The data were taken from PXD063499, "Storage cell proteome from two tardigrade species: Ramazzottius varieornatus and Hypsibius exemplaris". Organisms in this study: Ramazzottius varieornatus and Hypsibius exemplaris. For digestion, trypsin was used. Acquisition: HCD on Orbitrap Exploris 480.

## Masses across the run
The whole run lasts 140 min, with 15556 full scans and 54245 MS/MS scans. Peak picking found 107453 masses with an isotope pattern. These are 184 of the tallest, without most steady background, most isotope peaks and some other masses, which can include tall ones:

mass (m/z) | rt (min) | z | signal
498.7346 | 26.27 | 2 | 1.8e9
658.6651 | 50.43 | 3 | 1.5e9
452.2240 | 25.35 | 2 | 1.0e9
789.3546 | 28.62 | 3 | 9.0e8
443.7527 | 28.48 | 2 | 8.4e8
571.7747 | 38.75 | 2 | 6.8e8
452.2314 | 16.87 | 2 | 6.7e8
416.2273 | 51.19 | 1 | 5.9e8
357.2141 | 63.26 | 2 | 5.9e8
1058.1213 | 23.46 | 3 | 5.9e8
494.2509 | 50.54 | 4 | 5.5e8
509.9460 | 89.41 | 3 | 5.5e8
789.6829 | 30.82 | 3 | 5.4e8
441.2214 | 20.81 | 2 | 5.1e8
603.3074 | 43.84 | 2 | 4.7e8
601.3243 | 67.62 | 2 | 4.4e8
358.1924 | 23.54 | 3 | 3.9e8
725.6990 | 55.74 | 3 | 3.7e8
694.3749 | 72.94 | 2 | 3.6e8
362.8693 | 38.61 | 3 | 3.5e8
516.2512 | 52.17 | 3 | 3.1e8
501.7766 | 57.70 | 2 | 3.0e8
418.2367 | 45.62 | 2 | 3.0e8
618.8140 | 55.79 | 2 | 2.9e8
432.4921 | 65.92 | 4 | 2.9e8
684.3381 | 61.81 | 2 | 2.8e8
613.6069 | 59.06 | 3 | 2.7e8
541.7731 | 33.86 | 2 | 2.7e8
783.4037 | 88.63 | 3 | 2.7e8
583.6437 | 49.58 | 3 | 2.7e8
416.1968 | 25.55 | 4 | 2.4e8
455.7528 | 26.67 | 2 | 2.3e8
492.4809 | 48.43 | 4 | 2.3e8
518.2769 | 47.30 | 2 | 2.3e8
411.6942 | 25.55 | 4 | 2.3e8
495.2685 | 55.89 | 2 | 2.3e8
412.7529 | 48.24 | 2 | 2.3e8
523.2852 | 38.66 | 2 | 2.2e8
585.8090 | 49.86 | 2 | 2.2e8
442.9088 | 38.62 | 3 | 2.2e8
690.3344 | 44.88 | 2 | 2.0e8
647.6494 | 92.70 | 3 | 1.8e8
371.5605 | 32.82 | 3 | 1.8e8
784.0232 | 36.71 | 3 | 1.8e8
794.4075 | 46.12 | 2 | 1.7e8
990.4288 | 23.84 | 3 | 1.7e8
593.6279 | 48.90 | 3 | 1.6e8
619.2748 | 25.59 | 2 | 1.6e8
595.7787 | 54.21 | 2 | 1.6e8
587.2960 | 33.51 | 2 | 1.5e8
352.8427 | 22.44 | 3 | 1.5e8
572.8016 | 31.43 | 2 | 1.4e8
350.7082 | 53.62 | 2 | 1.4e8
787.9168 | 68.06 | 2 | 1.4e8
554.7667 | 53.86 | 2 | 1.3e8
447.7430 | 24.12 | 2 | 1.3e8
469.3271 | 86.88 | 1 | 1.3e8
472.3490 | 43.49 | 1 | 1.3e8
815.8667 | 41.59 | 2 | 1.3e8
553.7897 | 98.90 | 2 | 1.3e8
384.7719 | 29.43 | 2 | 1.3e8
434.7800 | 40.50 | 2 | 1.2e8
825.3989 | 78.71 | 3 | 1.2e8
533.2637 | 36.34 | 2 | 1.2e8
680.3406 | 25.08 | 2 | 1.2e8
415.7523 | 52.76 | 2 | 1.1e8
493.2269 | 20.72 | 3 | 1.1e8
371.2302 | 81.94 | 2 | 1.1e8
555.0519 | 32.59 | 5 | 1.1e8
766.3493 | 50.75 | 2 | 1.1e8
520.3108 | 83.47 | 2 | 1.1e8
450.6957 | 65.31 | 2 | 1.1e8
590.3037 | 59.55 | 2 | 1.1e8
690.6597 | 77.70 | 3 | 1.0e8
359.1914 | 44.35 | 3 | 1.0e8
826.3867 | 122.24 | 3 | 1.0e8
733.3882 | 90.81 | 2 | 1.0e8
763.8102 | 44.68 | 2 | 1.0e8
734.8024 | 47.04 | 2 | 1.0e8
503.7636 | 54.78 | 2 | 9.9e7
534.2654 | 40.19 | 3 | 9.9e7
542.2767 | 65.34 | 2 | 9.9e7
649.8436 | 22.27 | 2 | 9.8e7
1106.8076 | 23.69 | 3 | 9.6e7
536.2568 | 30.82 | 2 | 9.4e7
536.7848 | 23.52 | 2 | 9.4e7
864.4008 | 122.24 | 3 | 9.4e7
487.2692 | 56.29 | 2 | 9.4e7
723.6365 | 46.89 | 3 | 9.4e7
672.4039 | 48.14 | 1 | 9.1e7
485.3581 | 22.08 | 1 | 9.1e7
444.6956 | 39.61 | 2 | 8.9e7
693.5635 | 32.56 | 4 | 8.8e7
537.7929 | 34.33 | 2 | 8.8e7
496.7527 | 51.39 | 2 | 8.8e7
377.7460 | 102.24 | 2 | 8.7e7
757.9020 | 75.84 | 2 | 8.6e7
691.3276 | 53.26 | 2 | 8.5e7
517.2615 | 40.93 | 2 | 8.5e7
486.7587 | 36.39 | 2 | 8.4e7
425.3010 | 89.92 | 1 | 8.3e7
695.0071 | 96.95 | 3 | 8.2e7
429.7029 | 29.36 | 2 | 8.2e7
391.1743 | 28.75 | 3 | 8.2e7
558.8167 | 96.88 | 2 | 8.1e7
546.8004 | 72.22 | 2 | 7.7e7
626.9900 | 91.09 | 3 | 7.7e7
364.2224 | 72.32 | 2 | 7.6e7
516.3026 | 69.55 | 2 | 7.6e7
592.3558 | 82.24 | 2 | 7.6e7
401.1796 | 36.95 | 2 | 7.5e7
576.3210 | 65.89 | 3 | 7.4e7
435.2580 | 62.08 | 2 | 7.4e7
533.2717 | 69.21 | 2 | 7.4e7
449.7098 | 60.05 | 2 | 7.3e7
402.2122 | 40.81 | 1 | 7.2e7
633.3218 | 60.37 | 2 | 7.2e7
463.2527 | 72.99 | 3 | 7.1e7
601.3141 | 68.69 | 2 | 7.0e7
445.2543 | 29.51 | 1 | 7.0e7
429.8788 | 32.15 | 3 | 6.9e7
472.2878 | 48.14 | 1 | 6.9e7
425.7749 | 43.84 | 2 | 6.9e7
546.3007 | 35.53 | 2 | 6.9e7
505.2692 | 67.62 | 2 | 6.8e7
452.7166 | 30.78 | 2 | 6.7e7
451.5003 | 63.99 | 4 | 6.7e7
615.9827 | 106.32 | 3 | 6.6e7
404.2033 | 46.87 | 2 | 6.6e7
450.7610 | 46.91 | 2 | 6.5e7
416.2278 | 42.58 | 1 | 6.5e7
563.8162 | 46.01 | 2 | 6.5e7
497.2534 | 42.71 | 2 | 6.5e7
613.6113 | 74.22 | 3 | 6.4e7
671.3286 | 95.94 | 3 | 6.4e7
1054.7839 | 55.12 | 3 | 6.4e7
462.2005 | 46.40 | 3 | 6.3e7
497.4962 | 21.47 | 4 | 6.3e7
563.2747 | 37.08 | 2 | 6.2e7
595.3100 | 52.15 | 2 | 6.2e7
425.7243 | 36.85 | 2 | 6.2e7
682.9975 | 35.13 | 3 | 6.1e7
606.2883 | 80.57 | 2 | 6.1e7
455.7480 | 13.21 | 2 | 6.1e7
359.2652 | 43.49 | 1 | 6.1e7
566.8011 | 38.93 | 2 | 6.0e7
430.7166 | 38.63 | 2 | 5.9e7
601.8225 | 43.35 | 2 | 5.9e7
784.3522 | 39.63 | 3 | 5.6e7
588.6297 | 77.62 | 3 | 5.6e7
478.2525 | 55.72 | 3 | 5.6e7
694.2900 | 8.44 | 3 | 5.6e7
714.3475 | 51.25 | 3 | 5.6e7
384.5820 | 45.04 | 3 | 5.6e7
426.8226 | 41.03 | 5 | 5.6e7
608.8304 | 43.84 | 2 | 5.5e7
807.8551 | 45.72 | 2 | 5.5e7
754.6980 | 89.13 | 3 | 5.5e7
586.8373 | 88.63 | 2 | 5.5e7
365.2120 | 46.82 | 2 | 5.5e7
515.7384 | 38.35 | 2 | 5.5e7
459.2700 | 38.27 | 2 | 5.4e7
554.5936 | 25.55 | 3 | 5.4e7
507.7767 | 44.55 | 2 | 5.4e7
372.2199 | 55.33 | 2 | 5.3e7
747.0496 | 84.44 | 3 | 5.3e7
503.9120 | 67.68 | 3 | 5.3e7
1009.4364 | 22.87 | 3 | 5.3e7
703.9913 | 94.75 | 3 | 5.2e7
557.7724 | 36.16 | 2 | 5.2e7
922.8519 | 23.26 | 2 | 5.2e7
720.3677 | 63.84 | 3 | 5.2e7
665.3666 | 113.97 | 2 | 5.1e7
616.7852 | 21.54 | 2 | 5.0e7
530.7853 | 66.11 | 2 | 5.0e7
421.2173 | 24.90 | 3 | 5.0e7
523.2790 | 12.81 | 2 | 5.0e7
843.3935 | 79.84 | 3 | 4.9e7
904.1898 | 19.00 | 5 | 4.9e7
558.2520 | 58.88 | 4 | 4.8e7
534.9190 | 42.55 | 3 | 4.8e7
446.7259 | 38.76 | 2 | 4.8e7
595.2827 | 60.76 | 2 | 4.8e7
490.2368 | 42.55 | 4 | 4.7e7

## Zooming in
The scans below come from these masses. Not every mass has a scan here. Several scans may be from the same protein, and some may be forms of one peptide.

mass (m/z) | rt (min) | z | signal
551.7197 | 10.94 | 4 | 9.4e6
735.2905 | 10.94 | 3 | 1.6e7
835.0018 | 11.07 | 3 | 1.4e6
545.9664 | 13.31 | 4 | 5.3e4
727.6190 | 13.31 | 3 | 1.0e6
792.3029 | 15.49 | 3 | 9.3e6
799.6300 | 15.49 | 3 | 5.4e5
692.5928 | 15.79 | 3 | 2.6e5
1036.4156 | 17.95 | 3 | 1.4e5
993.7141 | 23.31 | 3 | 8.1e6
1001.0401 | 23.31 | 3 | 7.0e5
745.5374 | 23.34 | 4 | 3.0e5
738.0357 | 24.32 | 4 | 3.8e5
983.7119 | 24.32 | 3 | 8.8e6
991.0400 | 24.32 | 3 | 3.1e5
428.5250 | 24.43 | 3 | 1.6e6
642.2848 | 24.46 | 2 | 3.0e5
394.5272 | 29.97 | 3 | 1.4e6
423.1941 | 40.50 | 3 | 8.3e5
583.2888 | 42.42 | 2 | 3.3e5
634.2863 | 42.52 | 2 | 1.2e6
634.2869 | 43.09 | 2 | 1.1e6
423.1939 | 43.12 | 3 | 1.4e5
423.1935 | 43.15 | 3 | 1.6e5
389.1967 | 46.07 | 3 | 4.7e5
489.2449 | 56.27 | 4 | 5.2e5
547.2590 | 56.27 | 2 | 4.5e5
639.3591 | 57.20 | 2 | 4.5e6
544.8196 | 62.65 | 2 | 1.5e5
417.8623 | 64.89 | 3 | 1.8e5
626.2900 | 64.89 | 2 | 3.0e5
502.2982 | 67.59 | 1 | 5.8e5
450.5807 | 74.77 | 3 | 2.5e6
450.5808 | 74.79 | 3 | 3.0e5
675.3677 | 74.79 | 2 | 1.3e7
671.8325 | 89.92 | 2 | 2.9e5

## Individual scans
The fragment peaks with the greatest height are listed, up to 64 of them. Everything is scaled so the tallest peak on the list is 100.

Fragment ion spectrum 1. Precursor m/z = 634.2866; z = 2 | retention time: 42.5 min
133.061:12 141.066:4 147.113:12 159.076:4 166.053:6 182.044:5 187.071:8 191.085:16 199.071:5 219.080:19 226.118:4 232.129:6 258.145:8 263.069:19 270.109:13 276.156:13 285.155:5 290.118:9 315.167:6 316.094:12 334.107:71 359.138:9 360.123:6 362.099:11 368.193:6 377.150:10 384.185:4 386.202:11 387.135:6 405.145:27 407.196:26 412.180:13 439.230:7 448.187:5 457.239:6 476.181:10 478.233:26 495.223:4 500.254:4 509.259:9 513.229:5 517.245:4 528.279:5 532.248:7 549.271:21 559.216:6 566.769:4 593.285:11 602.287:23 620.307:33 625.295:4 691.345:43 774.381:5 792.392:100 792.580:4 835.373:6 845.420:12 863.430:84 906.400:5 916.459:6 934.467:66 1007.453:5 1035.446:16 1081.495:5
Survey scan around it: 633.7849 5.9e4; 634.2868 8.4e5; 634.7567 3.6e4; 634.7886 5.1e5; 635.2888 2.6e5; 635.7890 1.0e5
Matched peaks: 147.113: y1; 276.156: y2; 407.196: y3; 478.233: y4; 549.271: y5; 620.307: y6; 691.345: y7; 792.392: y8; 863.430: y9; 934.467: y10; 1081.495: y11; 187.071: b2; 334.107: b3; 405.145: b4; 476.181: b5; 258.145: y2-H2O; 532.248: y5-NH3; 774.381: y8-H2O; 845.420: y9-H2O; 916.459: y10-H2O; 270.109: b3-CH4SO; 316.094: b3-H2O; 387.135: b4-H2O; 412.180: b5-CH4SO; 513.229: b6-CH4SO; 559.216: b6-H2O; 159.076: a2; 377.150: a4; 448.187: a5; 602.287: precursor-CH4SO++; 191.085: internal-M[Oxidation]A-CO; 219.080: internal-M[Oxidation]A; 263.069: internal-DM[Oxidation]; 285.155: internal-AAAA; 290.118: internal-M[Oxidation]AA; 315.167: internal-AATA
Top hit: ADM[Oxidation]AATAAAAMEK
How sure: confident, 99%

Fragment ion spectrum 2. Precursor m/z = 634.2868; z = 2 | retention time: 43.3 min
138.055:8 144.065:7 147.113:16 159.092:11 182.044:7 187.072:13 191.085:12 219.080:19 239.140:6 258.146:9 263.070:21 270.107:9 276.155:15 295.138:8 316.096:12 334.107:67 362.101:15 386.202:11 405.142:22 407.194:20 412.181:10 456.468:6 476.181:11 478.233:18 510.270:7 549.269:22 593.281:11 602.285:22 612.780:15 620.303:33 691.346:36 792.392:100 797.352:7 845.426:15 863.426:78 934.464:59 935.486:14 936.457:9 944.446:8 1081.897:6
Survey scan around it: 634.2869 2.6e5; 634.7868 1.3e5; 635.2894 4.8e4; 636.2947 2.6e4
The same precursor as scan 1. Shared peaks include scan 1's y3, y4, y5, y6, y7, y8, y9 and y10.
Matched peaks: 147.113: y1; 276.155: y2; 407.194: y3; 478.233: y4; 549.269: y5; 620.303: y6; 691.346: y7; 792.392: y8; 863.426: y9; 934.464: y10; 187.072: b2; 334.107: b3; 405.142: b4; 476.181: b5; 258.146: y2-H2O; 845.426: y9-H2O; 270.107: b3-CH4SO; 316.096: b3-H2O; 412.181: b5-CH4SO; 602.285: precursor-CH4SO++; 191.085: internal-M[Oxidation]A-CO; 219.080: internal-M[Oxidation]A; 263.070: internal-DM[Oxidation]
Top hit: ADM[Oxidation]AATAAAAMEK
How sure: confident, 99%

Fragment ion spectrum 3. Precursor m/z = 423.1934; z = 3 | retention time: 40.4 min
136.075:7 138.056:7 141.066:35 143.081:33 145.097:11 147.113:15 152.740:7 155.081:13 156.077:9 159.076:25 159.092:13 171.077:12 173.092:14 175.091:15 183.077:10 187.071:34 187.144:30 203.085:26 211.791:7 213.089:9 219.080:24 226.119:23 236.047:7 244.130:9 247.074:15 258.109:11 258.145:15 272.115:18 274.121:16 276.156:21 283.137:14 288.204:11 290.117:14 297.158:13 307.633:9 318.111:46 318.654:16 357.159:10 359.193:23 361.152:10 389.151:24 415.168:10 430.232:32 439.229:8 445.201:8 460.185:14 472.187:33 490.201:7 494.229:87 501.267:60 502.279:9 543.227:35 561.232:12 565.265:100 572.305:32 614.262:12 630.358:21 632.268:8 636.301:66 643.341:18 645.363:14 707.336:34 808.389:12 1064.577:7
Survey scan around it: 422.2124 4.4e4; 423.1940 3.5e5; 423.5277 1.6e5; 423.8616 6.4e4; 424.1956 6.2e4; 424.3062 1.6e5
The same neutral mass as scan 1, in a different charge state, but 2 min earlier. A modification may sit on another residue here, which would move the fragments between the two sites. Shared peaks include that scan's b2, y1 and y2.
Matched peaks: 147.113: y1; 276.156: y2; 494.229: y4; 565.265: y5; 283.137: y5++; 636.301: y6; 318.654: y6++; 707.336: y7; 808.389: y8; 187.071: b2; 318.111: b3; 389.151: b4; 460.185: b5; 561.232: b6; 632.268: b7; 258.145: y2-H2O; 359.193: y3-CH4SO; 430.232: y4-CH4SO; 501.267: y5-CH4SO; 572.305: y6-CH4SO; 643.341: y7-CH4SO; 543.227: b6-H2O; 614.262: b7-H2O; 159.076: a2; 290.117: a3; 361.152: a4; 143.081: internal-AA; 145.097: internal-AT-CO; 155.081: internal-AT-H2O; 173.092: internal-AT; 175.091: internal-MA-CO; 203.085: internal-MA; 219.080: internal-AM[Oxidation]; 226.119: internal-AAT-H2O; 244.130: internal-AAT; 247.074: internal-DM; 274.121: internal-MAA
Top hit: ADMAATAAAAM[Oxidation]EK
How sure: confident, 99%

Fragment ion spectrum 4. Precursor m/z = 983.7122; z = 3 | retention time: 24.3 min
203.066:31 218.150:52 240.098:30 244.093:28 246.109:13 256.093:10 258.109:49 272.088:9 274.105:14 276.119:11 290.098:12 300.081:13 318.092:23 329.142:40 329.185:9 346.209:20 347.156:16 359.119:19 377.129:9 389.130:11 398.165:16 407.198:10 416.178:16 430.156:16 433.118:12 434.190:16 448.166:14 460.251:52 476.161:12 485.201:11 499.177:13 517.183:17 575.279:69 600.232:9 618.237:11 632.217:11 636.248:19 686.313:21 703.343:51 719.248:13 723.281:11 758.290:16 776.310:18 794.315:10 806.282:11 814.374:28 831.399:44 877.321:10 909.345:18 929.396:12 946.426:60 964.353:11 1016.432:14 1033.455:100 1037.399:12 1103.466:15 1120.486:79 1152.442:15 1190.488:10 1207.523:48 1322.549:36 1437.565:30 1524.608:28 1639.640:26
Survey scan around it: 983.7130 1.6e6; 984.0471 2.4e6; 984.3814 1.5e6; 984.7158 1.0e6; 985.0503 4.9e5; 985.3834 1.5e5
Matched peaks: 218.150: y2; 346.209: y3; 460.251: y4; 575.279: y5; 703.343: y6; 831.399: y7; 946.426: y8; 1033.455: y9; 1120.486: y10; 1207.523: y11; 1322.549: y12; 1437.565: y13; 1524.608: y14; 1639.640: y15; 276.119: b3; 347.156: b4; 434.190: b5; 636.248: b7; 723.281: b8; 794.315: b9; 909.345: b10; 1037.399: b11; 1152.442: b12; 329.185: y3-NH3; 686.313: y6-NH3; 814.374: y7-NH3; 407.198: y7-H2O++; 929.396: y8-NH3; 1016.432: y9-NH3; 1103.466: y10-NH3; 1190.488: y11-NH3; 258.109: b3-H2O; 329.142: b4-H2O; 416.178: b5-H2O; 618.237: b7-H2O; 776.310: b9-H2O; 203.066: internal-SD; 244.093: internal-DQ; 246.109: internal-SAS; 256.093: internal-DSA-H2O; 272.088: internal-SSD-H2O; 274.105: internal-DSA; 290.098: internal-SSD; 300.081: internal-DSD-H2O; 318.092: internal-DSD; 359.119: internal-DQD; 377.129: internal-SSDS; 389.130: internal-DSAD; 430.156: internal-ADQD; 433.118: internal-DSDD
Top hit: STSASSDSADQDSADSDDSSSDQQDNQAK
How sure: confident, 99%

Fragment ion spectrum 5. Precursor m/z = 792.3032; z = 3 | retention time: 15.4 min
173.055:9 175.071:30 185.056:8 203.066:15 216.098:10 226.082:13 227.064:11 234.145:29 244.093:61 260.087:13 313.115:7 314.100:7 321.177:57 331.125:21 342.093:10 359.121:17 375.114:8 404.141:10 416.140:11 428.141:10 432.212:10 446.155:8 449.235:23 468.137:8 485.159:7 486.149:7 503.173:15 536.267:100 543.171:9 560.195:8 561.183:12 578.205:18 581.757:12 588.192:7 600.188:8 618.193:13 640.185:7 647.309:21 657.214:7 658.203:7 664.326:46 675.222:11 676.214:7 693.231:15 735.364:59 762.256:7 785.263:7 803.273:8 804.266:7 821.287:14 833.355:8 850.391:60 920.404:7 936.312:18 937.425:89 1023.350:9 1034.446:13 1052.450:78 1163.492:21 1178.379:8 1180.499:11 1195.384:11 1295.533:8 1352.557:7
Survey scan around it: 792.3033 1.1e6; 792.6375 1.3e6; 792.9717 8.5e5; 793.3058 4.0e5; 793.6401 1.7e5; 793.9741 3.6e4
Matched peaks: 234.145: y2; 321.177: y3; 449.235: y4; 536.267: y5; 664.326: y6; 735.364: y7; 850.391: y8; 937.425: y9; 1052.450: y10; 1180.499: y11; 1295.533: y12; 1352.557: y13; 175.071: b2; 578.205: b6; 693.231: b7; 821.287: b8; 936.312: b9; 1023.350: b10; 432.212: y4-NH3; 1034.446: y10-H2O; 581.757: y11-H2O++; 244.093: b3-H2O; 331.125: b4-H2O; 446.155: b5-NH3; 560.195: b6-H2O; 561.183: b6-NH3; 675.222: b7-H2O; 803.273: b8-H2O; 804.266: b8-NH3; 1178.379: b12-NH3; 173.055: internal-GD; 185.056: internal-DS-H2O; 203.066: internal-DS; 216.098: internal-QS; 260.087: internal-DSG; 359.121: internal-DDQ; 375.114: internal-DSGD; 404.141: internal-SSND; 416.140: internal-GDQD
Top hit: SSSSNDDQDSGDQDSDAQSQSSK
How sure: confident, 99%

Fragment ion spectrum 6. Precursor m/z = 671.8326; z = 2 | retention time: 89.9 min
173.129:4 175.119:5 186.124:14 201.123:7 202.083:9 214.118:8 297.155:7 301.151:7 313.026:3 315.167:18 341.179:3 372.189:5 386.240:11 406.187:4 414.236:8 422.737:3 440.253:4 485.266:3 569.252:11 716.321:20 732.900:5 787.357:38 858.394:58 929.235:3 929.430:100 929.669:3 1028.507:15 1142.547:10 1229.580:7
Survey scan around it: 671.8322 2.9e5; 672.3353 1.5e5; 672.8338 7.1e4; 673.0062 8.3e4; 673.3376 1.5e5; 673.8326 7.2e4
Matched peaks: 175.119: y1; 406.187: y3; 569.252: y4; 716.321: y5; 787.357: y6; 858.394: y7; 929.430: y8; 1028.507: y9; 1142.547: y10; 1229.580: y11; 201.123: b2; 315.167: b3; 414.236: b4; 297.155: b3-H2O; 173.129: a2; 386.240: a4; 186.124: internal-NV-CO; 202.083: internal-SN; 214.118: internal-NV; 301.151: internal-SNV; 372.189: internal-SNVA
Top hit: LSNVAAAFYQCR
How sure: confident, 99%

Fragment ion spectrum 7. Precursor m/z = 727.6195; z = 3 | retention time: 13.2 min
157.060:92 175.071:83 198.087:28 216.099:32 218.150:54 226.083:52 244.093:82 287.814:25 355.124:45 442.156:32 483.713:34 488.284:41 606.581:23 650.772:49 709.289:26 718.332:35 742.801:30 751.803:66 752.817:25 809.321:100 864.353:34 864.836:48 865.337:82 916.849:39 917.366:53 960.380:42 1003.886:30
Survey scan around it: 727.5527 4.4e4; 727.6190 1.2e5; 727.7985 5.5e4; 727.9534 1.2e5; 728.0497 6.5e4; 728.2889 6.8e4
Matched peaks: 218.150: y2; 488.284: y5; 718.332: y7; 650.772: y12++; 751.803: y14++; 809.321: y15++; 916.849: y17++; 960.380: y18++; 1003.886: y19++; 175.071: b2; 483.713: y9-NH3++; 742.801: y14-H2O++; 864.353: y16-H2O++; 864.836: y16-NH3++; 157.060: b2-H2O; 244.093: b3-H2O; 198.087: internal-SQ-H2O; 216.099: internal-SQ; 865.337: y16-NH3++ 13C
Top hit: SSSSSQDSDSDDQHDDAAQAK
How sure: fairly confident, 90%

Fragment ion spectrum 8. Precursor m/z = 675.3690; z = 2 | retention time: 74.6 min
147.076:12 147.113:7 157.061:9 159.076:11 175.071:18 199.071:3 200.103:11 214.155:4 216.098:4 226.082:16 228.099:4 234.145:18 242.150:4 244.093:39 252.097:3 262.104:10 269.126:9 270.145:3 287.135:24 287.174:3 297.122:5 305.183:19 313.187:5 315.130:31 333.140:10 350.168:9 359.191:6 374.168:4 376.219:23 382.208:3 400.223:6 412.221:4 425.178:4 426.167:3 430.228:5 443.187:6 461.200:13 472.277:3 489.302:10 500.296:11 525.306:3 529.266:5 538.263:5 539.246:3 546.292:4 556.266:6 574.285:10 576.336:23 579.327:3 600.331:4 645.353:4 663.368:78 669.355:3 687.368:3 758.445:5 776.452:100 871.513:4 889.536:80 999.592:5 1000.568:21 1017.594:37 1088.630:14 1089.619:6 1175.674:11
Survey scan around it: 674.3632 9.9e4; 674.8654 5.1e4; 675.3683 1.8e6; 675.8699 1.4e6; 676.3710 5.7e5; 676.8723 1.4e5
Matched peaks: 147.113: y1; 234.145: y2; 305.183: y3; 376.219: y4; 489.302: y5; 576.336: y6; 663.368: y7; 776.452: y8; 889.536: y9; 1017.594: y10; 1088.630: y11; 1175.674: y12; 175.071: b2; 262.104: b3; 333.140: b4; 461.200: b5; 574.285: b6; 687.368: b7; 287.174: y3-H2O; 359.191: y4-NH3; 472.277: y5-NH3; 645.353: y7-H2O; 758.445: y8-H2O; 999.592: y10-H2O; 1000.568: y10-NH3; 500.296: y10-H2O++; 579.327: y12-H2O++; 157.061: b2-H2O; 244.093: b3-H2O; 315.130: b4-H2O; 443.187: b5-H2O; 669.355: b7-H2O; 147.076: a2; 546.292: a6; 159.076: internal-SA; 200.103: internal-AQ; 214.155: internal-QL-CO; 242.150: internal-QL; 269.126: internal-SAQ-H2O; 287.135: internal-SAQ; 313.187: internal-AQL; 374.168: internal-SSAQ; 400.223: internal-SAQL
Top hit: SSSAQLLSSLAASK
How sure: confident, 99%

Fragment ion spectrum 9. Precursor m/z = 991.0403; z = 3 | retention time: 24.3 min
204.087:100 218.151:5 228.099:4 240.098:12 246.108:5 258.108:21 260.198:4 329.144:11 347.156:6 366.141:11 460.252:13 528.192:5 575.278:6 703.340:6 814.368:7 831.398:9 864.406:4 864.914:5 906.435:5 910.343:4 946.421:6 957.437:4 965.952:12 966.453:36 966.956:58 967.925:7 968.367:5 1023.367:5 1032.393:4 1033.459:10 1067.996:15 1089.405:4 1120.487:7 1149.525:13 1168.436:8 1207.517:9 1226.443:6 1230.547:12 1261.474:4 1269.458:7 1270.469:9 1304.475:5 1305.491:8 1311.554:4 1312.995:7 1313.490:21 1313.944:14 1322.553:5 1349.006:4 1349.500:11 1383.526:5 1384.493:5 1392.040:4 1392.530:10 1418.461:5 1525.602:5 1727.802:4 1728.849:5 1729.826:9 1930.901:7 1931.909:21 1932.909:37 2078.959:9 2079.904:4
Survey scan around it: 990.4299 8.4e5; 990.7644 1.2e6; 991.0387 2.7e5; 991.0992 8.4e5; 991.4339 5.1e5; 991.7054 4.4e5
Relative to scan 4, this peptide measures about 21.98 Da heavier. The peaks in common include that scan's y5, y6, y7, y8, y9, y10, y11 and y12.
Matched peaks: 218.151: y2; 460.252: y4; 575.278: y5; 703.340: y6; 831.398: y7; 946.421: y8; 1033.459: y9; 1120.487: y10; 1207.517: y11; 1322.553: y12; 910.343: y17++; 1089.405: y20++; 1168.436: y22++; 1269.458: y24++; 1312.995: y25++; 347.156: b4; 814.368: y7-NH3; 1023.367: y19-NH3++; 1304.475: y25-NH3++; 1383.526: y27-NH3++; 258.108: b3-H2O; 329.144: b4-H2O; 228.099: internal-SAS-H2O; 246.108: internal-SAS; 1313.490: y25++ 13C
Top hit: STSASSDSADQDSADSDDSSSDQQDNQAK and a sodium ion in place of a proton (+21.982 Da), position not fixed by the fragments
How sure: fairly confident, 90%

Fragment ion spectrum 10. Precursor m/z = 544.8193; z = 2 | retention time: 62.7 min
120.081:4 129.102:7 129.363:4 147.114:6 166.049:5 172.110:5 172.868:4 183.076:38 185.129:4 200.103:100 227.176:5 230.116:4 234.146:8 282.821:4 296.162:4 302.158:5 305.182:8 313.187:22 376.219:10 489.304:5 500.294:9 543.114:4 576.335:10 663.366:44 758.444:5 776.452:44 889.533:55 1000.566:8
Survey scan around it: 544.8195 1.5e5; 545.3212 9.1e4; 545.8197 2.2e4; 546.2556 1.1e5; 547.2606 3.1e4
Compared with scan 8, this peptide measures about 261.10 Da lighter. The peaks in common include scan 8's y2, y3, y4, y5, y6, y7, y8 and y9. Moved by the same mass: scan 8's b5 to 200.103 (b2 here), b6 to 313.187 (b3 here).
Matched peaks: 147.114: y1; 234.146: y2; 305.182: y3; 376.219: y4; 489.304: y5; 576.335: y6; 663.366: y7; 776.452: y8; 889.533: y9; 200.103: b2; 313.187: b3; 129.102: y1-H2O; 758.444: y8-H2O; 1000.566: y10-NH3; 500.294: y10-H2O++; 183.076: b2-NH3; 296.162: b3-NH3; 172.110: a2; 185.129: internal-LA; 227.176: internal-LL
Top hit: AQLLSSLAASK
How sure: confident, 99%

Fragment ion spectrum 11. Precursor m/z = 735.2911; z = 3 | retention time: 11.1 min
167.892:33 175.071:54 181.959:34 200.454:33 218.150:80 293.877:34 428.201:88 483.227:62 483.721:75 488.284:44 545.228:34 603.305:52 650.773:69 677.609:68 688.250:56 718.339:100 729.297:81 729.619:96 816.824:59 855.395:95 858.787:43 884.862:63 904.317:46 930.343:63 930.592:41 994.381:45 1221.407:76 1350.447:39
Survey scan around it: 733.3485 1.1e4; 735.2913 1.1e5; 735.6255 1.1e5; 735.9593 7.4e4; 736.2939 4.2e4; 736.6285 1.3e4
Matched peaks: 218.150: y2; 488.284: y5; 603.305: y6; 718.339: y7; 855.395: y8; 428.201: y8++; 650.773: y12++; 884.862: y16++; 175.071: b2; 688.250: b7; 904.317: b9; 1221.407: b12; 858.787: b16++; 483.227: y9-H2O++; 483.721: y9-NH3++; 729.297: precursor-H2O+++; 729.619: precursor-NH3+++
Top hit: SSSSSHDTDSDDQHDDAAQAK
How sure: confident, 99%

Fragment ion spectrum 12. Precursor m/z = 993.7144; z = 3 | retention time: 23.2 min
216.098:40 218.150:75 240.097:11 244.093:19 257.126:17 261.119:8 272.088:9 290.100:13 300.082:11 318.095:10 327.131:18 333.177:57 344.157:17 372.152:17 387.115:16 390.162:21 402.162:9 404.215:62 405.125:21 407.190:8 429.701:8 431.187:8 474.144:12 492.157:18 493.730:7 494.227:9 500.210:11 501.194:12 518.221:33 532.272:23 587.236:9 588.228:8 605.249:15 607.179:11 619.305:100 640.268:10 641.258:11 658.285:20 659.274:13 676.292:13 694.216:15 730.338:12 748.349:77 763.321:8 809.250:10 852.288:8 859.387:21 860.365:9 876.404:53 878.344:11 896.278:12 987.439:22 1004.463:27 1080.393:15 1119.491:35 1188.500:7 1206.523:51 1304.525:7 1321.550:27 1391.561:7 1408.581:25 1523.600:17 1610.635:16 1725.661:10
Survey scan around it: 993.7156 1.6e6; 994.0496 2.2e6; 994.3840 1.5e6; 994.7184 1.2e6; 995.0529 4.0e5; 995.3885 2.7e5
Matched peaks: 218.150: y2; 333.177: y3; 404.215: y4; 532.272: y5; 619.305: y6; 748.349: y7; 876.404: y8; 1004.463: y9; 1119.491: y10; 1206.523: y11; 1321.550: y12; 1408.581: y13; 1523.600: y14; 1610.635: y15; 1725.661: y16; 390.162: b4; 518.221: b5; 605.249: b6; 676.292: b7; 763.321: b8; 878.344: b9; 730.338: y7-H2O; 859.387: y8-NH3; 429.701: y8-H2O++; 987.439: y9-NH3; 493.730: y9-H2O++; 494.227: y9-NH3++; 1304.525: y12-NH3; 1391.561: y13-NH3; 244.093: b3-H2O; 372.152: b4-H2O; 500.210: b5-H2O; 501.194: b5-NH3; 587.236: b6-H2O; 588.228: b6-NH3; 216.098: internal-SQ; 257.126: internal-QQ; 272.088: internal-SDS-H2O; 290.100: internal-SDS; 300.082: internal-DSD-H2O; 318.095: internal-DSD; 344.157: internal-SQQ; 402.162: internal-SQAD; 405.125: internal-SDSD; 431.187: internal-SSQQ
Top hit: SSSQQSASDSDSSDSDSDSDQQESQADAK
How sure: confident, 99%

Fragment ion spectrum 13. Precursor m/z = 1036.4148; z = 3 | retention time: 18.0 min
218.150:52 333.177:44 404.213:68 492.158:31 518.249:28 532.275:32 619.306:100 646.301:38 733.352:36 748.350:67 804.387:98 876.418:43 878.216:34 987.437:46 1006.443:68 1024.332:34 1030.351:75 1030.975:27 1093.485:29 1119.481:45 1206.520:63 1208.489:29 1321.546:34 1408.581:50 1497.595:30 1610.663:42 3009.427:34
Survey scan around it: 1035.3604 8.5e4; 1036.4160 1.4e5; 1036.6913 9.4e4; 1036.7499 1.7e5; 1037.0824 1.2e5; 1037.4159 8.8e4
Against scan 12, the neutral mass is about 128.10 Da heavier. Shared peaks include scan 12's y6, y7, y8, y10, y11, y12, y13 and y15. Moved by the same mass: that scan's b6 to 733.352 (b7 here), b7 to 804.387 (b8 here), b9 to 1006.443 (b10 here).
Matched peaks: 218.150: y2; 333.177: y3; 404.213: y4; 532.275: y5; 619.306: y6; 748.350: y7; 876.418: y8; 1119.481: y10; 1206.520: y11; 1321.546: y12; 1408.581: y13; 1610.663: y15; 518.249: b5; 733.352: b7; 804.387: b8; 1006.443: b10; 1093.485: b11; 1208.489: b12; 1497.595: b15; 987.437: y9-NH3
Top hit: KSSSQQSASDSDSSDSDSDSDQQESQADAK
How sure: confident, 99%

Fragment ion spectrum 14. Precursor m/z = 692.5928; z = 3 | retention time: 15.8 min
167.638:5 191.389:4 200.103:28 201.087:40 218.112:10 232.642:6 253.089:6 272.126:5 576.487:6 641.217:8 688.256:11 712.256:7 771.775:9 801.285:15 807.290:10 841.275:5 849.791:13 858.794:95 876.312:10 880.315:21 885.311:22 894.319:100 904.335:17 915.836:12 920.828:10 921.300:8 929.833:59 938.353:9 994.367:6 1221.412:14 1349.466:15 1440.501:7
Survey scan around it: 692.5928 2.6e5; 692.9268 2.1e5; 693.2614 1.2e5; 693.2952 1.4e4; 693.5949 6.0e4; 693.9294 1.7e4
Compared with scan 11, the neutral mass is about 128.09 Da lighter. Shared peaks include that scan's b7, b9, b12 and b16++.
Matched peaks: 218.112: y2; 688.256: b7; 904.335: b9; 1221.412: b12; 1349.466: b13; 801.285: b15++; 858.794: b16++; 894.319: b17++; 929.833: b18++; 200.103: y2-H2O; 201.087: y2-NH3; 272.126: y3-NH3; 849.791: b16-H2O++; 885.311: b17-H2O++; 920.828: b18-H2O++
Top hit: SSSSSHDTDSDDQHDDAAQA
How sure: fairly confident, 90%

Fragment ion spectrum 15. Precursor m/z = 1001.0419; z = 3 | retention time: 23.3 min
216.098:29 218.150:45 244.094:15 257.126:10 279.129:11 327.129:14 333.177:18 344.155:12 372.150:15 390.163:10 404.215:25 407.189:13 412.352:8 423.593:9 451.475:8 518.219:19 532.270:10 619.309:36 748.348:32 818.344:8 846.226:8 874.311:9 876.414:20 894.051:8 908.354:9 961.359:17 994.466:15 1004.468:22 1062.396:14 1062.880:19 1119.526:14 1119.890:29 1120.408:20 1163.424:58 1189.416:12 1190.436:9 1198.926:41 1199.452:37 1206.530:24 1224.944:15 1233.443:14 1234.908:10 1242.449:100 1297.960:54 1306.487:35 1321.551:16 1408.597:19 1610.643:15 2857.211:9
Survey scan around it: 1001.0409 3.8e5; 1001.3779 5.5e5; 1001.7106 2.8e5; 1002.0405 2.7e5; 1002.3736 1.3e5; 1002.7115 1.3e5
Relative to scan 12, the neutral mass is about 21.98 Da heavier. Recurring here: that scan's y6, y7, y8, y9, y11, y12, y13 and y15.
Matched peaks: 218.150: y2; 333.177: y3; 404.215: y4; 532.270: y5; 619.309: y6; 748.348: y7; 876.414: y8; 1004.468: y9; 1206.530: y11; 1321.551: y12; 1408.597: y13; 1610.643: y15; 961.359: y18++; 1062.396: y20++; 1119.890: y21++; 1163.424: y22++; 1198.926: y23++; 1242.449: y24++; 1306.487: y25++; 390.163: b4; 518.219: b5; 1190.436: y23-NH3++; 1233.443: y24-H2O++; 1297.960: y25-NH3++; 244.094: b3-H2O; 372.150: b4-H2O; 216.098: internal-SQ; 257.126: internal-QQ; 344.155: internal-SQQ
Top hit: SSSQQSASDSDSSDSDSDSDQQESQADAK and a sodium ion in place of a proton (+21.982 Da), position not fixed by the fragments
How sure: fairly confident, 90%

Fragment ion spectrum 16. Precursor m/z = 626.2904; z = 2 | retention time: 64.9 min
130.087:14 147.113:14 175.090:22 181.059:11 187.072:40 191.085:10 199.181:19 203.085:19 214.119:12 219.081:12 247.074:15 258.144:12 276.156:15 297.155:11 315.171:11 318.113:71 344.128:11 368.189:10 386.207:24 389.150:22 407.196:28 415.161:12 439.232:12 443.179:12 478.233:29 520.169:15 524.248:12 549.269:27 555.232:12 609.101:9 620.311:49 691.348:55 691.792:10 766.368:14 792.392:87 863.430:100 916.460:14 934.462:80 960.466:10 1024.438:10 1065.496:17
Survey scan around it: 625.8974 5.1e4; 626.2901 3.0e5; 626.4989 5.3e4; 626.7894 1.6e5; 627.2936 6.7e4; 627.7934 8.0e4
Against scan 3, the neutral mass is about 15.99 Da lighter. Recurring here: that scan's b2, b3, b4, y1 and y2. Moved by the same mass: scan 3's y4 to 478.233, y5 to 549.269, y6 to 620.311, y7 to 691.348, y8 to 792.392.
Matched peaks: 147.113: y1; 276.156: y2; 407.196: y3; 478.233: y4; 549.269: y5; 620.311: y6; 691.348: y7; 792.392: y8; 863.430: y9; 934.462: y10; 1065.496: y11; 187.072: b2; 318.113: b3; 389.150: b4; 130.087: y1-NH3; 258.144: y2-H2O; 916.460: y10-H2O; 524.248: y11-H2O++; 175.090: internal-MA-CO; 203.085: internal-MA; 214.119: internal-AAA; 219.081: internal-DM-CO; 247.074: internal-DM
Top hit: ADMAATAAAAMEK
How sure: confident, 99%

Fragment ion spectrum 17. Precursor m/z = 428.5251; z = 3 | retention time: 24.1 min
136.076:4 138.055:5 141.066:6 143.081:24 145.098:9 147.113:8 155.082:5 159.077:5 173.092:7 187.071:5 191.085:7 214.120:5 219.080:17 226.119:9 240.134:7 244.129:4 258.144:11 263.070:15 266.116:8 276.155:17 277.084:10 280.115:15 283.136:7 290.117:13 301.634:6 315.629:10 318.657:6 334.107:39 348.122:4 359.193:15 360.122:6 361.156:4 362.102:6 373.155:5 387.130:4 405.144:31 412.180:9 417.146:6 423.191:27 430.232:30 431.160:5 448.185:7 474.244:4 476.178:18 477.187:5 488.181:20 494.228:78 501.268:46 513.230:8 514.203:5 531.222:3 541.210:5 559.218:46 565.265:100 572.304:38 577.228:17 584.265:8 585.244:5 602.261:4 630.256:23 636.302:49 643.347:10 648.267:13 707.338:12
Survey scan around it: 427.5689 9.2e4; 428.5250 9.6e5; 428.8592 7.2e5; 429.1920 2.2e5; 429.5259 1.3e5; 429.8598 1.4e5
Compared with scan 2, the neutral mass is about 15.99 Da heavier. The peaks in common include that scan's b2, b3, b4, b5, y1 and y2. Shifted by that mass: that scan's y3 to 423.191, y4 to 494.228, y5 to 565.265, y6 to 636.302, y7 to 707.338.
Matched peaks: 147.113: y1; 276.155: y2; 423.191: y3; 494.228: y4; 565.265: y5; 283.136: y5++; 636.302: y6; 318.657: y6++; 707.338: y7; 187.071: b2; 334.107: b3; 405.144: b4; 476.178: b5; 577.228: b6; 648.267: b7; 258.144: y2-H2O; 359.193: y3-CH4SO; 430.232: y4-CH4SO; 501.268: y5-CH4SO; 572.304: y6-CH4SO; 387.130: b4-H2O; 412.180: b5-CH4SO; 513.230: b6-CH4SO; 559.218: b6-H2O; 584.265: b7-CH4SO; 630.256: b7-H2O; 159.077: a2; 448.185: a5; 143.081: internal-AA; 145.098: internal-AT-CO; 155.082: internal-AT-H2O; 173.092: internal-AT; 191.085: internal-M[Oxidation]A-CO; 214.120: internal-AAA; 219.080: internal-M[Oxidation]A; 226.119: internal-AAT-H2O; 244.129: internal-AAT; 263.070: internal-DM[Oxidation]; 277.084: internal-M[Oxidation]E; 290.117: internal-M[Oxidation]AA; 348.122: internal-AM[Oxidation]E; 361.156: internal-AAAM[Oxidation]
Top hit: ADM[Oxidation]AATAAAAM[Oxidation]EK
How sure: confident, 99%

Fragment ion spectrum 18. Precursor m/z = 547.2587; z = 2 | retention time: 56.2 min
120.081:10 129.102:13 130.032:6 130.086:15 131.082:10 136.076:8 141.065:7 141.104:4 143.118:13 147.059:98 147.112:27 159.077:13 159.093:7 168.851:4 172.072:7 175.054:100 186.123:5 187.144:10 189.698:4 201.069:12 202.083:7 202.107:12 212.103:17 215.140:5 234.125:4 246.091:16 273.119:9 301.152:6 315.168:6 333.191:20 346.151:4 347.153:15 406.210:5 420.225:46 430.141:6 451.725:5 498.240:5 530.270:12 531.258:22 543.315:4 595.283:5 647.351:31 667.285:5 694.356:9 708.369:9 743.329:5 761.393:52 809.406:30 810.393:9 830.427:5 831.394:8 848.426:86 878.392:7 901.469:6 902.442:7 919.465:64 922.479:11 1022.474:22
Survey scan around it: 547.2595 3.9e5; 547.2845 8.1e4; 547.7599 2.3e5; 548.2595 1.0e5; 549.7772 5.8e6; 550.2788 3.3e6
Matched peaks: 147.112: y1; 333.191: y2; 420.225: y3; 647.351: y5; 761.393: y6; 848.426: y7; 919.465: y8; 1022.474: y9; 175.054: b2; 246.091: b3; 129.102: y1-H2O; 130.086: y1-NH3; 530.270: y4-H2O; 531.258: y4-NH3; 831.394: y7-NH3; 902.442: y8-NH3; 451.725: y8-NH3++; 430.141: b5-NH3; 147.059: a2; 131.082: internal-AS-CO; 141.065: internal-AS-H2O; 159.077: internal-AS; 202.083: internal-SN; 273.119: internal-ASN; 301.152: internal-SNV; 315.168: internal-VQS; 159.093: immonium W
Top hit: ACASNVQSWK
How sure: confident, 99%

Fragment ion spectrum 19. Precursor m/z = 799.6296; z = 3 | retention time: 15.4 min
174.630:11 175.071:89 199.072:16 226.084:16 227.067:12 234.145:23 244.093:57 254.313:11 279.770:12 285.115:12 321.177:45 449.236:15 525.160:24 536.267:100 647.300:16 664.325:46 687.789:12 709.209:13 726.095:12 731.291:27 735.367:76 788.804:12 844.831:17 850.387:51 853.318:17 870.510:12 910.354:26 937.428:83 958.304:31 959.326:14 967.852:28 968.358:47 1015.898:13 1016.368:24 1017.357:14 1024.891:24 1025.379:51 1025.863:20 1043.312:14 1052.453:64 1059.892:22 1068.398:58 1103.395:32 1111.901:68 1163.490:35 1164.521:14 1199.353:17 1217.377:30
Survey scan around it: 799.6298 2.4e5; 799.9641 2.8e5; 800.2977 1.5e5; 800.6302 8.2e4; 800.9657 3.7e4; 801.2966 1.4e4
Against scan 5, the neutral mass is about 21.98 Da heavier. The peaks in common include scan 5's y3, y4, y5, y6, y7, y8, y9 and y10.
Matched peaks: 234.145: y2; 321.177: y3; 449.236: y4; 536.267: y5; 664.325: y6; 735.367: y7; 850.387: y8; 937.428: y9; 1052.453: y10; 731.291: y14++; 788.804: y15++; 910.354: y17++; 967.852: y18++; 1024.891: y19++; 1068.398: y20++; 1111.901: y21++; 175.071: b2; 1217.377: b12; 647.300: y6-NH3; 1163.490: y11-NH3; 1016.368: y19-NH3++; 1059.892: y20-NH3++; 1103.395: y21-NH3++; 244.093: b3-H2O; 1199.353: b12-H2O; 968.358: y18++ 13C
Top hit: SSSSNDDQDSGDQDSDAQSQSSK and a sodium ion in place of a proton (+21.982 Da), position not fixed by the fragments
How sure: fairly confident, 90%

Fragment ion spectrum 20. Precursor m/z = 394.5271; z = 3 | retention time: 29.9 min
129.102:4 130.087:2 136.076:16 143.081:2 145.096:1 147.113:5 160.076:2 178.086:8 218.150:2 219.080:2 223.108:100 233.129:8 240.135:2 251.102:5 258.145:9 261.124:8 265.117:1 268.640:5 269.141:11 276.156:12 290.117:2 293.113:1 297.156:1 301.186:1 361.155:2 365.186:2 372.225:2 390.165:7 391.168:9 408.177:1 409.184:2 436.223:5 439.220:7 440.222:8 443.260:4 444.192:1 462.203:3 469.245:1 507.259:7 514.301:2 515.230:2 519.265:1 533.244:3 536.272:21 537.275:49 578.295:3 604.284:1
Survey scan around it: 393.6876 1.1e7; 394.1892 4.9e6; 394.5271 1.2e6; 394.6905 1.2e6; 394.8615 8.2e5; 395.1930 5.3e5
Matched peaks: 147.113: y1; 218.150: y2; 365.186: y3; 436.223: y4; 507.259: y5; 578.295: y6; 391.168: b4; 462.203: b5; 533.244: b6; 604.284: b7; 129.102: y1-H2O; 130.087: y1-NH3; 301.186: y3-CH4SO; 372.225: y4-CH4SO; 443.260: y5-CH4SO; 514.301: y6-CH4SO; 444.192: b5-H2O; 469.245: b6-CH4SO; 515.230: b6-H2O; 145.096: a2
Top hit: TAM[Oxidation]AAAAAAAM[Oxidation]AK
How sure: fairly confident, 90%

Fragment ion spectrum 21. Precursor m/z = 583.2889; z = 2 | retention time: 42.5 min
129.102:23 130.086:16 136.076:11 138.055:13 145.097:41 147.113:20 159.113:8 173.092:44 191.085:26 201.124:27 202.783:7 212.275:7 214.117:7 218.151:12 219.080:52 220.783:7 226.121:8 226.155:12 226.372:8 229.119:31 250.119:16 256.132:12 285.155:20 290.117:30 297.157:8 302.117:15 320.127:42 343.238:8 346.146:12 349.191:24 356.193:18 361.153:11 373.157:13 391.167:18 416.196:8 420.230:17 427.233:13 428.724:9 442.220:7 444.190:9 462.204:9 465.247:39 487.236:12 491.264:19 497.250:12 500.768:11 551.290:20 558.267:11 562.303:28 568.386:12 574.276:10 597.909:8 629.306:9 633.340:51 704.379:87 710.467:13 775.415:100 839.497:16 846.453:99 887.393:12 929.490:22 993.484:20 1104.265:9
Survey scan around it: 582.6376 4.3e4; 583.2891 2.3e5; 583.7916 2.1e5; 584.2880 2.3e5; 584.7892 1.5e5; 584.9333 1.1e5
Compared with scan 20, the neutral mass is about 16.00 Da lighter. The peaks in common include that scan's b4, b5, y1 and y2. Shifted by that mass: that scan's y3 to 349.191, y4 to 420.230, y5 to 491.264, y6 to 562.303.
Matched peaks: 147.113: y1; 218.151: y2; 349.191: y3; 420.230: y4; 491.264: y5; 562.303: y6; 633.340: y7; 704.379: y8; 775.415: y9; 846.453: y10; 993.484: y11; 497.250: y11++; 173.092: b2; 320.127: b3; 391.167: b4; 462.204: b5; 129.102: y1-H2O; 130.086: y1-NH3; 201.124: y2-NH3; 929.490: y11-CH4SO; 465.247: y11-CH4SO++; 256.132: b3-CH4SO; 302.117: b3-H2O; 373.157: b4-H2O; 444.190: b5-H2O; 145.097: a2; 551.290: precursor-CH4SO++; 191.085: internal-AM[Oxidation]-CO; 214.117: internal-AAA; 219.080: internal-AM[Oxidation]; 285.155: internal-AAAA; 290.117: internal-AM[Oxidation]A; 361.153: internal-AM[Oxidation]AA
Top hit: TAM[Oxidation]AAAAAAAMAK
How sure: confident, 99%

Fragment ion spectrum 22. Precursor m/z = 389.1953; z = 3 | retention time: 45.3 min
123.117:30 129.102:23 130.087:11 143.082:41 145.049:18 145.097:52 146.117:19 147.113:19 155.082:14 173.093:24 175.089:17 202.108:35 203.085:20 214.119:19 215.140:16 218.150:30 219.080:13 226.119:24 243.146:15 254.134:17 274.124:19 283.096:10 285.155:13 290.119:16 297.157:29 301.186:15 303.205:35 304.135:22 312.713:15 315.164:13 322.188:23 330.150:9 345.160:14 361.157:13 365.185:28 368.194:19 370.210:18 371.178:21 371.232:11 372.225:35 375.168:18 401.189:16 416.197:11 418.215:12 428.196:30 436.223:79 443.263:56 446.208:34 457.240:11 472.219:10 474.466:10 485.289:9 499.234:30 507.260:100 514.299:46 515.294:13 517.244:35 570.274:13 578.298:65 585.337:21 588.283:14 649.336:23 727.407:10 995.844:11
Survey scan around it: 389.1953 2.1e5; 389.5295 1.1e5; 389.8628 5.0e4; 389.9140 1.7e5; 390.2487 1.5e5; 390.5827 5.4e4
The same neutral mass as scan 21, in a different charge state, but 3 min later. A modification may sit on another residue here, which would move the fragments between the two sites. The peaks in common include scan 21's b2, y1 and y2.
Matched peaks: 147.113: y1; 218.150: y2; 365.185: y3; 436.223: y4; 507.260: y5; 254.134: y5++; 578.298: y6; 649.336: y7; 173.093: b2; 304.135: b3; 375.168: b4; 446.208: b5; 517.244: b6; 588.283: b7; 129.102: y1-H2O; 130.087: y1-NH3; 301.186: y3-CH4SO; 372.225: y4-CH4SO; 418.215: y4-H2O; 443.263: y5-CH4SO; 514.299: y6-CH4SO; 585.337: y7-CH4SO; 727.407: y9-CH4SO; 155.082: b2-H2O; 428.196: b5-H2O; 499.234: b6-H2O; 570.274: b7-H2O; 145.097: a2; 143.082: internal-AA; 175.089: internal-AM-CO; 203.085: internal-AM; 214.119: internal-AAA; 219.080: internal-AM[Oxidation]; 274.124: internal-AMA; 285.155: internal-AAAA; 290.119: internal-AAM[Oxidation]; 345.160: internal-AMAA; 361.157: internal-AAAM[Oxidation]
Top hit: TAMAAAAAAAM[Oxidation]AK
How sure: confident, 99%

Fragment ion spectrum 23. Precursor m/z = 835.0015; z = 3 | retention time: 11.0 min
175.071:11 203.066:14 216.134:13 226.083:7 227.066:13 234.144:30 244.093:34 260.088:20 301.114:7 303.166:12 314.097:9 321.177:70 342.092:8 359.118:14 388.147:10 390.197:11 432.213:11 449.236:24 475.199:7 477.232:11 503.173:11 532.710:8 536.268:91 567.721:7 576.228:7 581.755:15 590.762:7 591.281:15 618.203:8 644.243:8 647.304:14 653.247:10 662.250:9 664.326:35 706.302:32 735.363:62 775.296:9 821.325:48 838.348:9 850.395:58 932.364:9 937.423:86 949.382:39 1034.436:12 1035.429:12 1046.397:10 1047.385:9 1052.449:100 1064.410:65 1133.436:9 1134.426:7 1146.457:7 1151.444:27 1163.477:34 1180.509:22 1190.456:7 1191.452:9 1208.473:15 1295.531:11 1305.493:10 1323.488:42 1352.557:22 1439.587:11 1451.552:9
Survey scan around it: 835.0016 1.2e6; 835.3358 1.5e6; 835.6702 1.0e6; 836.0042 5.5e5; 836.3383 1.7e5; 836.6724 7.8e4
Against scan 5, the neutral mass is about 128.09 Da heavier. Recurring here: that scan's y6, y7, y8, y9, y10, y11, y12 and y13. Moved by the same mass: scan 5's b2 to 303.166 (b3 here), b6 to 706.302 (b7 here), b7 to 821.325 (b8 here), b8 to 949.382 (b9 here), b9 to 1064.410 (b10 here).
Matched peaks: 234.144: y2; 321.177: y3; 449.236: y4; 536.268: y5; 664.326: y6; 735.363: y7; 850.395: y8; 937.423: y9; 1052.449: y10; 1180.509: y11; 590.762: y11++; 1295.531: y12; 1352.557: y13; 1439.587: y14; 216.134: b2; 303.166: b3; 390.197: b4; 477.232: b5; 706.302: b7; 821.325: b8; 949.382: b9; 475.199: b9++; 1064.410: b10; 532.710: b10++; 1151.444: b11; 576.228: b11++; 1208.473: b12; 1323.488: b13; 662.250: b13++; 1451.552: b14; 432.213: y4-NH3; 647.304: y6-NH3; 1034.436: y10-H2O; 1035.429: y10-NH3; 1163.477: y11-NH3; 581.755: y11-H2O++; 932.364: b9-NH3; 1046.397: b10-H2O; 1047.385: b10-NH3; 1133.436: b11-H2O; 1134.426: b11-NH3; 1190.456: b12-H2O; 1191.452: b12-NH3; 1305.493: b13-H2O; 653.247: b13-H2O++; 175.071: internal-SS; 203.066: internal-DS; 244.093: internal-DQ; 260.088: internal-DSG; 301.114: internal-GDQ; 359.118: internal-DDQ; 388.147: internal-QDSG
Top hit: KSSSSNDDQDSGDQDSDAQSQSSK
How sure: confident, 99%

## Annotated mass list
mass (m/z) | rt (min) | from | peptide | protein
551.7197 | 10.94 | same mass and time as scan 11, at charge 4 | SSSSSHDTDSDDQHDDAAQAK | UPAR/Ly6 domain-containing protein (A0A1D1W1V6)
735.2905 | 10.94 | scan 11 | SSSSSHDTDSDDQHDDAAQAK | UPAR/Ly6 domain-containing protein (A0A1D1W1V6)
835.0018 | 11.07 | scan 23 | KSSSSNDDQDSGDQDSDAQSQSSK | UPAR/Ly6 domain-containing protein (A0A1D1W1V6)
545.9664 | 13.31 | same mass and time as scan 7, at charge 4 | SSSSSQDSDSDDQHDDAAQAK | UPAR/Ly6 domain-containing protein (A0A1D1W1V6)
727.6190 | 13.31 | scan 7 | SSSSSQDSDSDDQHDDAAQAK | UPAR/Ly6 domain-containing protein (A0A1D1W1V6)
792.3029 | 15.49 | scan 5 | SSSSNDDQDSGDQDSDAQSQSSK | UPAR/Ly6 domain-containing protein (A0A1D1W1V6)
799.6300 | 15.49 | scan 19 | SSSSNDDQDSGDQDSDAQSQSSK with a sodium ion in place of a proton (+21.982 Da) (unlocalised) | UPAR/Ly6 domain-containing protein (A0A1D1W1V6)
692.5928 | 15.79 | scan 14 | SSSSSHDTDSDDQHDDAAQA | UPAR/Ly6 domain-containing protein (A0A1D1W1V6)
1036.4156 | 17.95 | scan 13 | KSSSQQSASDSDSSDSDSDSDQQESQADAK | UPAR/Ly6 domain-containing protein (A0A1D1W1V6)
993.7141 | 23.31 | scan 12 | SSSQQSASDSDSSDSDSDSDQQESQADAK | UPAR/Ly6 domain-containing protein (A0A1D1W1V6)
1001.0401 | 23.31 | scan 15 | SSSQQSASDSDSSDSDSDSDQQESQADAK and a sodium ion in place of a proton (+21.982 Da), position not fixed by the fragments | UPAR/Ly6 domain-containing protein (A0A1D1W1V6)
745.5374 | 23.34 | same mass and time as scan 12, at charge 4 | SSSQQSASDSDSSDSDSDSDQQESQADAK | UPAR/Ly6 domain-containing protein (A0A1D1W1V6)
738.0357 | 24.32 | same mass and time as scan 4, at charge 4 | STSASSDSADQDSADSDDSSSDQQDNQAK | UPAR/Ly6 domain-containing protein (A0A1D1W1V6)
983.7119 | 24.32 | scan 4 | STSASSDSADQDSADSDDSSSDQQDNQAK | UPAR/Ly6 domain-containing protein (A0A1D1W1V6)
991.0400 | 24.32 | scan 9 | STSASSDSADQDSADSDDSSSDQQDNQAK with a sodium ion in place of a proton (+21.982 Da); the site is not settled | UPAR/Ly6 domain-containing protein (A0A1D1W1V6)
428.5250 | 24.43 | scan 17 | ADM[Oxidation]AATAAAAM[Oxidation]EK | UPAR/Ly6 domain-containing protein (A0A1D1W1V6)
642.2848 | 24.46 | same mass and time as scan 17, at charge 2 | ADM[Oxidation]AATAAAAM[Oxidation]EK | UPAR/Ly6 domain-containing protein (A0A1D1W1V6)
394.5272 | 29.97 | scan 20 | TAM[Oxidation]AAAAAAAM[Oxidation]AK | UPAR/Ly6 domain-containing protein (A0A1D1W1V6)
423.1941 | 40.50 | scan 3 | ADMAATAAAAM[Oxidation]EK | UPAR/Ly6 domain-containing protein (A0A1D1W1V6)
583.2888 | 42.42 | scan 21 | TAM[Oxidation]AAAAAAAMAK | UPAR/Ly6 domain-containing protein (A0A1D1W1V6)
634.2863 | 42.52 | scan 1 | ADM[Oxidation]AATAAAAMEK | UPAR/Ly6 domain-containing protein (A0A1D1W1V6)
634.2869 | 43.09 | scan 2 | ADM[Oxidation]AATAAAAMEK | UPAR/Ly6 domain-containing protein (A0A1D1W1V6)
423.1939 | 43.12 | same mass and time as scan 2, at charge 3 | ADM[Oxidation]AATAAAAMEK | UPAR/Ly6 domain-containing protein (A0A1D1W1V6)
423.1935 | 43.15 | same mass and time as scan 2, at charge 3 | ADM[Oxidation]AATAAAAMEK | UPAR/Ly6 domain-containing protein (A0A1D1W1V6)
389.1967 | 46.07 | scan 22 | TAMAAAAAAAM[Oxidation]AK | UPAR/Ly6 domain-containing protein (A0A1D1W1V6)
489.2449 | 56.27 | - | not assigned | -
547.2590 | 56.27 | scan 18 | ACASNVQSWK | UPAR/Ly6 domain-containing protein (A0A1D1W1V6)
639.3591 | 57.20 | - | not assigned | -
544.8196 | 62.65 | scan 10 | AQLLSSLAASK | UPAR/Ly6 domain-containing protein (A0A1D1W1V6)
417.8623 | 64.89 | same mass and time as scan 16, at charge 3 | ADMAATAAAAMEK | UPAR/Ly6 domain-containing protein (A0A1D1W1V6)
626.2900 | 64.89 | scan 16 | ADMAATAAAAMEK | UPAR/Ly6 domain-containing protein (A0A1D1W1V6)
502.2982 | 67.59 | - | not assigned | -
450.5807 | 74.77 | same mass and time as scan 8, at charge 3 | SSSAQLLSSLAASK | UPAR/Ly6 domain-containing protein (A0A1D1W1V6)
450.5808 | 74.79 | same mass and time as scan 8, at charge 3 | SSSAQLLSSLAASK | UPAR/Ly6 domain-containing protein (A0A1D1W1V6)
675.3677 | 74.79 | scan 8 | SSSAQLLSSLAASK | UPAR/Ly6 domain-containing protein (A0A1D1W1V6)
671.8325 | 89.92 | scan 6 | LSNVAAAFYQCR | UPAR/Ly6 domain-containing protein (A0A1D1W1V6)

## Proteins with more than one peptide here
- Scans 1, 2, 3, 4, 5, 6, 7, 8, 9, 10, 11, 12, 13, 14, 15, 16, 17, 18, 19, 20, 21, 22 and 23: 14 peptides of UPAR/Ly6 domain-containing protein (RvY_17108-1, A0A1D1W1V6). These scans cover residues 65-74, 87-98, 143-180, 206-234, 271-313, 325-345 and 370-403 of its 724 residues.